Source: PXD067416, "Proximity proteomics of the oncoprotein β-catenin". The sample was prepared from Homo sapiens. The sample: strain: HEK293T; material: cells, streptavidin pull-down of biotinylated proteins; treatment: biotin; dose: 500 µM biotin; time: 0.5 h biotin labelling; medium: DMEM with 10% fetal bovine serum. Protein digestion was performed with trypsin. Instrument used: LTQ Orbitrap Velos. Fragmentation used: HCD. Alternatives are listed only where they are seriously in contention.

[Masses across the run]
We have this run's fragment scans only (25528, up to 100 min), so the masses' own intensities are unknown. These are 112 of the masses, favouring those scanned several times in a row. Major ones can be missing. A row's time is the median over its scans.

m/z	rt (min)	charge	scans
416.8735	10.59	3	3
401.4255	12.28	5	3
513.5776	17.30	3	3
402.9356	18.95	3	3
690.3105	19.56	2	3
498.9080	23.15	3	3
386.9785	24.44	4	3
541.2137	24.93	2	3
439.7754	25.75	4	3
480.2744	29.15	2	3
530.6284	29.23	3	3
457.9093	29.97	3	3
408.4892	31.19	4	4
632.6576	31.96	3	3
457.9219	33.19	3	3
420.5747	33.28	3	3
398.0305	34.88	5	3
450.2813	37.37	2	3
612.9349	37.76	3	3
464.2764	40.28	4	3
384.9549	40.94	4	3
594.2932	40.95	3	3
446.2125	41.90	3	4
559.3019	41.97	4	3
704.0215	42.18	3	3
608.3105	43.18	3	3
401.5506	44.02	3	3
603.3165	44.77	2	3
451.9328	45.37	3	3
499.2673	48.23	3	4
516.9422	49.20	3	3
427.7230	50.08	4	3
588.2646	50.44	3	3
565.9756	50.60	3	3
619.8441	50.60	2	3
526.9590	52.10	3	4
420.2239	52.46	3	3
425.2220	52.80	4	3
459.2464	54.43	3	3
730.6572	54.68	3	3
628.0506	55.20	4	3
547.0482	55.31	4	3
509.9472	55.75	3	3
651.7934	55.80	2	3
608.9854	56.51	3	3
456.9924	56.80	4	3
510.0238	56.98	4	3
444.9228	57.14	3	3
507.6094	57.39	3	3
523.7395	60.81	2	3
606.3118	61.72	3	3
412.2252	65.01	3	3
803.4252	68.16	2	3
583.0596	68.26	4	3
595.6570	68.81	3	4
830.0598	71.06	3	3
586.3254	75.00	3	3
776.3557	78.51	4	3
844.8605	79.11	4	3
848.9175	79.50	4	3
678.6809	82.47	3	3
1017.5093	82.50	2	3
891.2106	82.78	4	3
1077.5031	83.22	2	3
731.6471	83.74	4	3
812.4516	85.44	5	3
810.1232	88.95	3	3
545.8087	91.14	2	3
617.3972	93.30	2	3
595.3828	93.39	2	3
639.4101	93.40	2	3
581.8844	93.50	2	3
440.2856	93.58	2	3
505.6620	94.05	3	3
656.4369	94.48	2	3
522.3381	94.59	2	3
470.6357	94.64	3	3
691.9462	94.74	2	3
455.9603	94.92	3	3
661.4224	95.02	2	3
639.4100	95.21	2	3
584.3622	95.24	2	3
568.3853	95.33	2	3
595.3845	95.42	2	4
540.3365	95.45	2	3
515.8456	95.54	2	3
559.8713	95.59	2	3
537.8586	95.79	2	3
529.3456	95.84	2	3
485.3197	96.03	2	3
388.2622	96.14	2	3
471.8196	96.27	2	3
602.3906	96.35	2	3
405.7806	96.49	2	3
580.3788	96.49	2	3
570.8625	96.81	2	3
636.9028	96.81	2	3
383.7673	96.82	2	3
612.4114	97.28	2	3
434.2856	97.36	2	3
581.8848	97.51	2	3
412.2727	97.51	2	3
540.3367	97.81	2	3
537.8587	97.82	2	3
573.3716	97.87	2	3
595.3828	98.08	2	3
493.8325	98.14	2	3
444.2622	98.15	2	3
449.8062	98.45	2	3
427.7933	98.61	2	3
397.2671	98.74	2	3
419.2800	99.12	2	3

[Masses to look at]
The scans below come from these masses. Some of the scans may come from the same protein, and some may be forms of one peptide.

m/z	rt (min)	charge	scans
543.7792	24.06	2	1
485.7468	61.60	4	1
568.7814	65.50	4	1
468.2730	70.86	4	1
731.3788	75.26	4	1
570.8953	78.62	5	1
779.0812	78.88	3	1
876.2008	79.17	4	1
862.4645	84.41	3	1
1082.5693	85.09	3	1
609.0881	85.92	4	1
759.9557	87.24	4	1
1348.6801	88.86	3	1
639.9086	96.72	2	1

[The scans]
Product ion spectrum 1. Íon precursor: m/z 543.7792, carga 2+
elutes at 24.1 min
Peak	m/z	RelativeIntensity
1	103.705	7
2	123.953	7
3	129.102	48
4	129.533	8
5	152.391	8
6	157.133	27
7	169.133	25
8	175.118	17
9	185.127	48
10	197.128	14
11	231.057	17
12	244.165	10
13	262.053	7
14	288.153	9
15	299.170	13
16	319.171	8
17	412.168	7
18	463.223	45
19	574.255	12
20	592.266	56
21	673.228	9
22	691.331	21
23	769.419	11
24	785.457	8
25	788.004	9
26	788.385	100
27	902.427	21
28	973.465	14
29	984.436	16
Fragment annotation: 175.118 (y1) | 319.171 (y3) | 463.223 (y5) | 592.266 (y6) | 691.331 (y7) | 788.385 (y8) | 902.427 (y9) | 973.465 (y10) | 185.127 (b2) | 299.170 (b3) | 574.255 (y6-H2O) | 157.133 (a2) | 169.133 (internal PV-CO) | 197.128 (internal PV)
Proposed peptide: IANPVEGSSGR - almost certain

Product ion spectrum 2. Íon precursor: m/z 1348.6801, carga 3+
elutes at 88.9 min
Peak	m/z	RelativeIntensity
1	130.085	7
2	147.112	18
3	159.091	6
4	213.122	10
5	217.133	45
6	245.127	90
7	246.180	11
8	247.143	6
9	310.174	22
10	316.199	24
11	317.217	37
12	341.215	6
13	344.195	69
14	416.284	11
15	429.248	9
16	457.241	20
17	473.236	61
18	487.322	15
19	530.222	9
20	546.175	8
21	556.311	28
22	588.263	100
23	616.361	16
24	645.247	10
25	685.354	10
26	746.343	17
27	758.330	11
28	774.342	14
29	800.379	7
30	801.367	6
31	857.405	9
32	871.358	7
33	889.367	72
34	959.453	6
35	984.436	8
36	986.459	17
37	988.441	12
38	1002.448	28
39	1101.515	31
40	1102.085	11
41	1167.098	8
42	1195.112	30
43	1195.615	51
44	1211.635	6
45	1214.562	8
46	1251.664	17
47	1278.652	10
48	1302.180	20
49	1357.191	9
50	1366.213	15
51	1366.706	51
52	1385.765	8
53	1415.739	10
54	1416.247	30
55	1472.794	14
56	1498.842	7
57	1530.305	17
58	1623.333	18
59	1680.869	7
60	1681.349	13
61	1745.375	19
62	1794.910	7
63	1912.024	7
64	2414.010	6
Fragment annotation: 147.112 (y1) | 246.180 (y2) | 317.217 (y3) | 416.284 (y4) | 487.322 (y5) | 616.361 (y6) | 1385.765 (y13) | 1498.842 (y14) | 1912.024 (y18) | 1102.085 (y21 2+) | 1195.112 (y23 2+) | 1251.664 (y24 2+) | 1302.180 (y25 2+) | 1366.213 (y26 2+) | 1415.739 (y27 2+) | 213.122 (b2) | 310.174 (b3) | 457.241 (b4) | 556.311 (b5) | 685.354 (b6) | 800.379 (b7) | 986.459 (b8) | 1214.562 (b10) | 130.085 (y1-NH3) | 1357.191 (y26-H2O 2+) | 429.248 (a4) | 341.215 (internal LVQ) | 344.195 (internal VPF) | 473.236 (internal PFVE) | 530.222 (internal VEDW) | 546.175 (internal EDWD) | 588.263 (internal PFVED) | 774.342 (internal PFVEDW) | 159.091 (imm W) | 1195.615 (y23 2+ iso1) | 1416.247 (y27 2+ iso1)
Proposed peptide: (+42.01)-AVPFVEDWDLVQTLGEGAYGEVQLAVNRVTEEAVAVK - highly likely

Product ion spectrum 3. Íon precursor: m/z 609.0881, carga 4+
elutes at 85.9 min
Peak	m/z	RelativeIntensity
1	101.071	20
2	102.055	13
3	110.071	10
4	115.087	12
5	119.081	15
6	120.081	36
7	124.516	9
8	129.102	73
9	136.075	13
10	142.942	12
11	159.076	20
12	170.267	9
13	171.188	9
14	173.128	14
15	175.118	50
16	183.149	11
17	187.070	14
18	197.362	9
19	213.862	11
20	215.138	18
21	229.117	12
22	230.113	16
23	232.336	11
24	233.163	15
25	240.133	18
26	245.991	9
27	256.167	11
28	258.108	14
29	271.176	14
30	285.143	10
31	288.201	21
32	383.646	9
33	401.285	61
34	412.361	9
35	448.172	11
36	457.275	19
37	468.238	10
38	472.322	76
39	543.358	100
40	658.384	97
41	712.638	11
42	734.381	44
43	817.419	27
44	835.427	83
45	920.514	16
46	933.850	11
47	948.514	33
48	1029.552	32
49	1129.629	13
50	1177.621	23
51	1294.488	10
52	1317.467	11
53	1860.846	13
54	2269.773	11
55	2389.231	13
Fragment annotation: 175.118 (y1) | 288.201 (y2) | 401.285 (y3) | 472.322 (y4) | 543.358 (y5) | 658.384 (y6) | 1029.552 (y9) | 734.381 (b6) | 835.427 (b7) | 948.514 (b8) | 1177.621 (b10) | 271.176 (y2-NH3) | 817.419 (b7-H2O) | 920.514 (a8) | 159.076 (internal DA-CO) | 187.070 (internal DA) | 215.138 (internal TI) | 229.117 (internal VE) | 230.113 (internal TQ) | 256.167 (internal AAI) | 258.108 (internal DAA) | 457.275 (internal TQKV) | 101.071 (imm Q) | 102.055 (imm E) | 136.075 (imm Y)
Proposed peptide: YRLVSDTITQKVEEIDAAILR - almost certain

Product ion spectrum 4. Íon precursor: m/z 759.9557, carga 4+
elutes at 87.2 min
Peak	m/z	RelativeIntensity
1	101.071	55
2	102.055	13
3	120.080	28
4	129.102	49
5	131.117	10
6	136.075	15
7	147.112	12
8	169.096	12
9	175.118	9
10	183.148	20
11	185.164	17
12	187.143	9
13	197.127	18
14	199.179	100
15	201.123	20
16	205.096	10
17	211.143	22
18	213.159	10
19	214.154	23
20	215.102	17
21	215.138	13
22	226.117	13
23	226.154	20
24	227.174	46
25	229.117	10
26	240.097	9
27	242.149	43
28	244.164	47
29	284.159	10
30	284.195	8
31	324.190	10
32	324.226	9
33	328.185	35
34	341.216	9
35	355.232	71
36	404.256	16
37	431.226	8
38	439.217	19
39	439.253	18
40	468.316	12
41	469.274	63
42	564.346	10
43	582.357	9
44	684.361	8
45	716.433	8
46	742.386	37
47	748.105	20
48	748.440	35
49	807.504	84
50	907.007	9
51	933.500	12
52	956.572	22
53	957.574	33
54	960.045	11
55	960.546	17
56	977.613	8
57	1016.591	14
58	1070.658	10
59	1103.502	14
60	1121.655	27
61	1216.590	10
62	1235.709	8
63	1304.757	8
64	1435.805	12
Fragment annotation: 147.112 (y1) | 244.164 (y2) | 469.274 (y4) | 582.357 (y5) | 807.504 (y7) | 404.256 (y7 2+) | 977.613 (y9) | 960.045 (y17 2+) | 1016.591 (y18 2+) | 1121.655 (y20 2+) | 748.105 (y20 3+) | 1235.709 (y22 2+) | 227.174 (b2) | 355.232 (b3) | 468.316 (b4) | 129.102 (y1-H2O) | 226.154 (y2-H2O) | 199.179 (a2) | 183.148 (internal LP-CO) | 185.164 (internal LV-CO) | 197.127 (internal VP) | 201.123 (internal SL) | 211.143 (internal LP) | 213.159 (internal LV) | 214.154 (internal LQ-CO) | 215.102 (internal VD) | 226.117 (internal PQ) | 229.117 (internal DL) | 242.149 (internal LQ) | 324.226 (internal LPL) | 328.185 (internal LVD) | 341.216 (internal QLV) | 439.253 (internal DLPL) | 564.346 (internal PKIPQ) | 101.071 (imm Q) | 102.055 (imm E) | 748.440 (y20 3+ iso1) | 960.546 (y17 2+ iso1)
Proposed peptide: LLQLVDLPLLDSLLKQQEAVPKIPQPK - almost certain

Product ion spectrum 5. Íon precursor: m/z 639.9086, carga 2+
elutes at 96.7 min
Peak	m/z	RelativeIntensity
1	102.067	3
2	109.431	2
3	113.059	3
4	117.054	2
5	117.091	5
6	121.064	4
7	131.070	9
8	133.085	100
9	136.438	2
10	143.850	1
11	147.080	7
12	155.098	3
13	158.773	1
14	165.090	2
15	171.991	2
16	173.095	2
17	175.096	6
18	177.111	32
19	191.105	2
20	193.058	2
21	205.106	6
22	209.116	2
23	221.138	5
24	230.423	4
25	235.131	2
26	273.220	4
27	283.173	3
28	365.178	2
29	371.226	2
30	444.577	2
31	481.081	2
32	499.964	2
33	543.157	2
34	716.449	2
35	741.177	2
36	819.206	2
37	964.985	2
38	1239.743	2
Fragment annotation: none made
Proposed peptide: not identified

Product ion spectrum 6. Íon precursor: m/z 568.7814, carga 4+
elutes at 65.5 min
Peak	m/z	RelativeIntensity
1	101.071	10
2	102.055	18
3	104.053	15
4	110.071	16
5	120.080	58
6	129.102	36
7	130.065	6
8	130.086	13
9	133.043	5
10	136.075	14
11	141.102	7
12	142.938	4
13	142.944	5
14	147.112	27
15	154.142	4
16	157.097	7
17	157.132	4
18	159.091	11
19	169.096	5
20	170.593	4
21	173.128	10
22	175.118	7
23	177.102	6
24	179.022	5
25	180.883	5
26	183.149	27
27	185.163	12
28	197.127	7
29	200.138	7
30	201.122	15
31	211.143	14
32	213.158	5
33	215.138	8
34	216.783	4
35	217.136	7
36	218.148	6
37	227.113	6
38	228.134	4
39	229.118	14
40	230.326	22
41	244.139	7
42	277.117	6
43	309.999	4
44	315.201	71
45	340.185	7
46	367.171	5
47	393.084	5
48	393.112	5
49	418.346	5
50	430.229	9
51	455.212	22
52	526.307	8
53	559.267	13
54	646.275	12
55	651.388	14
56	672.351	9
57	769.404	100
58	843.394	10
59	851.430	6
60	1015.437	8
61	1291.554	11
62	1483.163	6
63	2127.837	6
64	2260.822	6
Fragment annotation: 147.112 (y1) | 218.148 (y2) | 315.201 (y3) | 430.229 (y4) | 559.267 (y5) | 672.351 (y6) | 769.404 (y7) | 244.139 (b2) | 526.307 (b5) | 843.394 (b8) | 1015.437 (b10) | 1291.554 (b12) | 646.275 (b12 2+) | 129.102 (y1-H2O) | 130.086 (y1-NH3) | 200.138 (y2-H2O) | 201.122 (y2-NH3) | 227.113 (b2-NH3) | 141.102 (internal PA-CO) | 169.096 (internal PA) | 183.149 (internal PI-CO) | 185.163 (internal IV-CO) | 197.127 (internal VP) | 211.143 (internal PI) | 213.158 (internal IV) | 277.117 (internal FE) | 340.185 (internal PIE) | 455.212 (internal PIED) | 102.055 (imm E) | 120.080 (imm F)
Proposed peptide: SRGPKSDDDGFEIVPIEDPAK - almost certain

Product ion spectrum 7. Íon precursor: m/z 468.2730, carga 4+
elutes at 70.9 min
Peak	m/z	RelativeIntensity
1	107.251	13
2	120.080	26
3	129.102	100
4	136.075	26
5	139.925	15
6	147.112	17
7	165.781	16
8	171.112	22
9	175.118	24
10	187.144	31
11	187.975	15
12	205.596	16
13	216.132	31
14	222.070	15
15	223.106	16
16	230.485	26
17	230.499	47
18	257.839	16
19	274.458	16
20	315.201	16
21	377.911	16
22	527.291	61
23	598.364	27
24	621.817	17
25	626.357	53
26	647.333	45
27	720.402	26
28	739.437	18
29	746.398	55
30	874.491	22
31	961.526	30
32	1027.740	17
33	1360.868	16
Fragment annotation: 175.118 (y1) | 647.333 (y5) | 746.398 (y6) | 874.491 (y7) | 961.526 (y8) | 527.291 (b4) | 626.357 (b5) | 739.437 (b6) | 598.364 (a5) | 315.201 (internal VSK)
Proposed peptide: QRELVLAVSKVEELTR - almost certain

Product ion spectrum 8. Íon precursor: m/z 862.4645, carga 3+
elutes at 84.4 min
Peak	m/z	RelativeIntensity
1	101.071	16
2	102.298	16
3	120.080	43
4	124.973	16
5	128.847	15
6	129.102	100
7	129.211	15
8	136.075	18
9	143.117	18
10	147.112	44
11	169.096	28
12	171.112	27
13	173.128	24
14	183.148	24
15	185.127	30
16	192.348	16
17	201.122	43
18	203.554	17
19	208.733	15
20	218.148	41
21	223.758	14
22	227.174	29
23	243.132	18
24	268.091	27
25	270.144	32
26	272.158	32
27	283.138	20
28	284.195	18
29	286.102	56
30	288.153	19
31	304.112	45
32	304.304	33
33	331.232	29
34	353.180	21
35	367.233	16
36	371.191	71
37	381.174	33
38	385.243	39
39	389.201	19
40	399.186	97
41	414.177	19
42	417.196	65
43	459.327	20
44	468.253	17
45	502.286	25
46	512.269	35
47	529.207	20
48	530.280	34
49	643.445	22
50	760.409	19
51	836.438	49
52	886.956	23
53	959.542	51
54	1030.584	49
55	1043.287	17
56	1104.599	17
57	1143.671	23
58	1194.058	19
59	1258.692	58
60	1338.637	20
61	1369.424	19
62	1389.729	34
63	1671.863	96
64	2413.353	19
Fragment annotation: 147.112 (y1) | 218.148 (y2) | 331.232 (y3) | 459.327 (y4) | 643.445 (y6) | 959.542 (y9) | 1030.584 (y10) | 1143.671 (y11) | 1258.692 (y12) | 1389.729 (y13) | 1671.863 (y16) | 836.438 (y16 2+) | 886.956 (y17 2+) | 304.112 (b3) | 417.196 (b4) | 530.280 (b5) | 129.102 (y1-H2O) | 201.122 (y2-NH3) | 286.102 (b3-H2O) | 399.186 (b4-H2O) | 512.269 (b5-H2O) | 389.201 (a4) | 502.286 (a5) | 143.117 (internal AV-CO) | 169.096 (internal PA) | 171.112 (internal AV) | 185.127 (internal LA) | 227.174 (internal LI) | 270.144 (internal TPA) | 272.158 (internal AVT) | 283.138 (internal PAN) | 284.195 (internal LAV) | 288.153 (internal SSL) | 385.243 (internal LAVT) | 414.177 (internal PANM) | 529.207 (internal PANMD)
Proposed peptide: ESSLILAVTPANMDLANSDALKLAK - almost certain

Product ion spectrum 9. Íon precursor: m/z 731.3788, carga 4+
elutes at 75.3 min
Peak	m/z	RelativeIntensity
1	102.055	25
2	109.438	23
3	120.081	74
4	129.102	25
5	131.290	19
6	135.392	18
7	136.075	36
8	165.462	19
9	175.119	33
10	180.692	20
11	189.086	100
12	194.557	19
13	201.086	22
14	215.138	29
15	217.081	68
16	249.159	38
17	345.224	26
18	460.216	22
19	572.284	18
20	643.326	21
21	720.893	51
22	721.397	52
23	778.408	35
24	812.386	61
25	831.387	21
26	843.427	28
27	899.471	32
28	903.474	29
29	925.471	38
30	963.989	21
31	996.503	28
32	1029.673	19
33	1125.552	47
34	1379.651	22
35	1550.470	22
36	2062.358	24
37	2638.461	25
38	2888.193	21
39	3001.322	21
Fragment annotation: 175.119 (y1) | 345.224 (y3) | 831.387 (y7) | 720.893 (y12 2+) | 778.408 (y13 2+) | 899.471 (y15 2+) | 963.989 (y16 2+) | 217.081 (b2) | 812.386 (b7) | 925.471 (b8) | 996.503 (b9) | 1125.552 (b10) | 189.086 (a2) | 201.086 (internal AE) | 102.055 (imm E) | 721.397 (y12 2+ iso1)
Proposed peptide: SEEVRPNIAEIEDIRVLQENNEGLR - highly likely

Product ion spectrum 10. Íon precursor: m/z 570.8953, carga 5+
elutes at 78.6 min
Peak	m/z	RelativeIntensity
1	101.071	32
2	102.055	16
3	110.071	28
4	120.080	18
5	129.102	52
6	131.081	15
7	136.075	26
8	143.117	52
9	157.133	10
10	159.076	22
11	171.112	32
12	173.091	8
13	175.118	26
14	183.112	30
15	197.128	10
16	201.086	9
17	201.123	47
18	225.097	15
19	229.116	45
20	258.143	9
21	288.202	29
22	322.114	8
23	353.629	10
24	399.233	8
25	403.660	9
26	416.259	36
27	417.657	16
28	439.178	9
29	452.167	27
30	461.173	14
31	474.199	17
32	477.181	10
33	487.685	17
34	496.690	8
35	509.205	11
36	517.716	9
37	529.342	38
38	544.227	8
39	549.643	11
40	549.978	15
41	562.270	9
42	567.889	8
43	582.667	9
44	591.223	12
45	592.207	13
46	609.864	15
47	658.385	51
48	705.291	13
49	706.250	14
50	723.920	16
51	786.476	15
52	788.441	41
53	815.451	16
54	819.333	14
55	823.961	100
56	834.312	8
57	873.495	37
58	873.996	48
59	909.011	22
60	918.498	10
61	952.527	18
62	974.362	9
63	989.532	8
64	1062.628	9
Fragment annotation: 175.118 (y1) | 288.202 (y2) | 416.259 (y3) | 529.342 (y4) | 658.385 (y5) | 786.476 (y6) | 1062.628 (y8) | 609.864 (y9 2+) | 723.920 (y11 2+) | 788.441 (y12 2+) | 823.961 (y13 2+) | 549.643 (y13 3+) | 873.495 (y14 2+) | 582.667 (y14 3+) | 909.011 (y15 2+) | 952.527 (y16 2+) | 229.116 (b2) | 705.291 (b6) | 819.333 (b7) | 474.199 (b8 2+) | 517.716 (b9 2+) | 399.233 (y3-NH3) | 815.451 (y13-NH3 2+) | 509.205 (b9-NH3 2+) | 544.227 (b10-H2O 2+) | 201.123 (a2) | 131.081 (internal SA-CO) | 143.117 (internal AV-CO) | 159.076 (internal SA) | 171.112 (internal AV) | 173.091 (internal AE-CO) | 201.086 (internal AE) | 225.097 (internal SH) | 258.143 (internal KE) | 477.181 (internal DSHH) | 101.071 (imm Q) | 102.055 (imm E) | 110.071 (imm H) | 136.075 (imm Y) | 549.978 (y13 3+ iso1) | 873.996 (y14 2+ iso1)
Proposed peptide: IDSHHDNQSAVAELDRLYKELQLR - almost certain

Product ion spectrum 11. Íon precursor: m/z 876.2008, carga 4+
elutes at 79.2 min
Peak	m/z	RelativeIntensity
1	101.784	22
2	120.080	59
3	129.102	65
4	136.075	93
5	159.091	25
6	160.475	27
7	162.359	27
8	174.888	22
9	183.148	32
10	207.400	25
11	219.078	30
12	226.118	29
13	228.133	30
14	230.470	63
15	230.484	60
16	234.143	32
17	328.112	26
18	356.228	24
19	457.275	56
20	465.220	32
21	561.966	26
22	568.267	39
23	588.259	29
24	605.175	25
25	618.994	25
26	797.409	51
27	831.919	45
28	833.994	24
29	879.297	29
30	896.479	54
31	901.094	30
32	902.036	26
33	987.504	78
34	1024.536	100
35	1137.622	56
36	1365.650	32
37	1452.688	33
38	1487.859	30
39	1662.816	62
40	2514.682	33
Fragment annotation: 234.143 (y2) | 987.504 (y9) | 1365.650 (y12) | 1452.688 (y13) | 1662.816 (y15) | 831.919 (y15 2+) | 356.228 (b3) | 457.275 (b4) | 797.409 (b7) | 896.479 (b8) | 1024.536 (b9) | 1137.622 (b10) | 129.102 (y1-H2O) | 226.118 (b2-NH3) | 228.133 (internal VQ) | 328.112 (internal DDP) | 568.267 (internal PENVQ) | 120.080 (imm F) | 136.075 (imm Y)
Proposed peptide: NKITPENVQIIFDDPLPISYSQPEKVNGESK via the M+2 peak - highly likely

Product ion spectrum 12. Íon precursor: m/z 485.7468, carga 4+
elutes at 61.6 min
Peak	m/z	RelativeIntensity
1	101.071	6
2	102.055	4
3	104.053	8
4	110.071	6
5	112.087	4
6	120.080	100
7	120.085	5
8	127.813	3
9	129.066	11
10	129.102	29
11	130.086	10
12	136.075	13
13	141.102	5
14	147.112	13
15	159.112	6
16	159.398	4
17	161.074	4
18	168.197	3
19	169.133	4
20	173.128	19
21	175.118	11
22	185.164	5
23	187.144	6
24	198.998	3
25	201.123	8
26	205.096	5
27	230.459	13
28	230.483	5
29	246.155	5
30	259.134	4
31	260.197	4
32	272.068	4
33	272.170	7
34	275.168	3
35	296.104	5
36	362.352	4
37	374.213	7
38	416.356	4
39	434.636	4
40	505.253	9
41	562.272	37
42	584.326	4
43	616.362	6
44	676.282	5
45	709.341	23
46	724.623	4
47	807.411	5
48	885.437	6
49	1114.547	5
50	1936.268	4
Fragment annotation: 175.118 (y1) | 246.155 (y2) | 374.213 (y3) | 505.253 (y4) | 562.272 (y5) | 709.341 (y6) | 1114.547 (b11-H2O) | 173.128 (internal LS-CO) | 201.123 (internal LS) | 205.096 (internal FG) | 101.071 (imm Q) | 104.053 (imm M) | 112.087 (imm R-NH3) | 120.080 (imm F)
Proposed peptide: KDDRTGTGTLSVFGMQAR - highly likely

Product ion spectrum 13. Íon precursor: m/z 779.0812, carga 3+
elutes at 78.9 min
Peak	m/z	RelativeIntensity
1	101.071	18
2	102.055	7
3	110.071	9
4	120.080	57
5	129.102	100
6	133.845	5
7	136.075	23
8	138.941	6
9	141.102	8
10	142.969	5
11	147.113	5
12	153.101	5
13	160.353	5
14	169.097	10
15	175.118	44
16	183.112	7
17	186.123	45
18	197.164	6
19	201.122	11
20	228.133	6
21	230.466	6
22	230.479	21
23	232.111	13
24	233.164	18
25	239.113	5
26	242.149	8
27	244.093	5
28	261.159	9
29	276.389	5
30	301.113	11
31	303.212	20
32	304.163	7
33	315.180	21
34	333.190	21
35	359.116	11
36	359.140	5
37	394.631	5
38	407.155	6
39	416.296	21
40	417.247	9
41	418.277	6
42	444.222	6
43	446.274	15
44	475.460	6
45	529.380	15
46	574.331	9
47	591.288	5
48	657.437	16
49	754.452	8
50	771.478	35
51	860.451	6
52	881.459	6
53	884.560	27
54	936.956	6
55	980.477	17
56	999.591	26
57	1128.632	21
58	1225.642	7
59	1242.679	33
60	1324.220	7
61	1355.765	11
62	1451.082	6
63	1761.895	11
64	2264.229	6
Fragment annotation: 175.118 (y1) | 303.212 (y2) | 416.296 (y3) | 529.380 (y4) | 657.437 (y5) | 771.478 (y6) | 884.560 (y7) | 999.591 (y8) | 1128.632 (y9) | 1242.679 (y10) | 1355.765 (y11) | 1761.895 (y15) | 881.459 (y15 2+) | 186.123 (b2) | 333.190 (b3) | 446.274 (b4) | 574.331 (b5) | 980.477 (b9) | 754.452 (y6-NH3) | 1225.642 (y10-NH3) | 169.097 (b2-NH3) | 315.180 (b3-H2O) | 418.277 (a4) | 228.133 (internal LN) | 233.164 (internal FL-CO) | 242.149 (internal LQ) | 244.093 (internal NE) | 261.159 (internal FL) | 301.113 (internal QGD) | 359.116 (internal NED) | 407.155 (internal GDSF) | 101.071 (imm Q) | 102.055 (imm E) | 120.080 (imm F)
Proposed peptide: GKFLQGDSFLNEDLNQLIKR - almost certain

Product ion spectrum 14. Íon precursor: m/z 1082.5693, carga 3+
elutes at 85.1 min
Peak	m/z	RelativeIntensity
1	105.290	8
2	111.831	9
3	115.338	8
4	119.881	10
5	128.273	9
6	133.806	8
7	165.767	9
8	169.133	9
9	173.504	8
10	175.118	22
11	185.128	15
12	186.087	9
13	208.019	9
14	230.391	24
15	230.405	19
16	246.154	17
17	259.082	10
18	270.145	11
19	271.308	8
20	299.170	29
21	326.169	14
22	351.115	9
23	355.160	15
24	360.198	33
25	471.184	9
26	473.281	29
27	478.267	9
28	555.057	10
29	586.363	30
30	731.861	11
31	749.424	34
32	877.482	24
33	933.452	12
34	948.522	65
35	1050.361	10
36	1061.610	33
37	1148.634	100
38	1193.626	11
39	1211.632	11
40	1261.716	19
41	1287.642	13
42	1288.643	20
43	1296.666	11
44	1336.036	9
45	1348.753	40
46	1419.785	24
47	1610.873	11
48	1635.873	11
Against scan 1, this peptide measures about 2159.14 Da heavier. The peaks in common include scan 1's b2, b3 and y1.
Fragment annotation: 175.118 (y1) | 246.154 (y2) | 360.198 (y3) | 473.281 (y4) | 586.363 (y5) | 749.424 (y6) | 877.482 (y7) | 948.522 (y8) | 1061.610 (y9) | 1148.634 (y10) | 1261.716 (y11) | 1348.753 (y12) | 1419.785 (y13) | 185.128 (b2) | 299.170 (b3) | 1296.666 (b13) | 478.267 (b5-NH3) | 186.087 (internal AN) | 326.169 (internal PVE)
Proposed peptide: IANPVEGSSGR(+0.98)QVTITGSAASISLAQYLINAR - highly likely; IANPVEGSSGRQVTITGSAASISLAQYLINAR via the M+1 peak - less likely

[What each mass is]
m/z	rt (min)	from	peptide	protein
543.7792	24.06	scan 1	IANPVEGSSGR	PCBP1
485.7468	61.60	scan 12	KDDRTGTGTLSVFGMQAR	TYMS
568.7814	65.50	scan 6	SRGPKSDDDGFEIVPIEDPAK	FTSJ3
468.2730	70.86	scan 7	QRELVLAVSKVEELTR	TP53BP2
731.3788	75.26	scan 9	SEEVRPNIAEIEDIRVLQENNEGLR	KIF20B
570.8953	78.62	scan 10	IDSHHDNQSAVAELDRLYKELQLR	TP53BP2
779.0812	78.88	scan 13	GKFLQGDSFLNEDLNQLIKR	NOC3L
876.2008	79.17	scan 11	NKITPENVQIIFDDPLPISYSQPEKVNGESK via the M+2 peak	ANKRD17
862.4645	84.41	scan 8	ESSLILAVTPANMDLANSDALKLAK	DNM2
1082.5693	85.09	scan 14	IANPVEGSSGR(+0.98)QVTITGSAASISLAQYLINAR (modification uncertain)	PCBP1
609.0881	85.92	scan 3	YRLVSDTITQKVEEIDAAILR	DST
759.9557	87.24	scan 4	LLQLVDLPLLDSLLKQQEAVPKIPQPK	DEPDC7
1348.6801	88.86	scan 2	(+42.01)-AVPFVEDWDLVQTLGEGAYGEVQLAVNRVTEEAVAVK	CHEK1
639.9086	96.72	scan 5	unassigned	-

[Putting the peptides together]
- Scans 1 and 14: 2 peptides of Poly(rC)-binding protein 1 (PCBP1, Q15365). These scans cover residues 315-346 of its 356 residues.
- Scans 7 and 10: 2 peptides of Apoptosis-stimulating of p53 protein 2 (TP53BP2, Q13625). These scans cover residues 225-240 and 250-273 of its 1128 residues.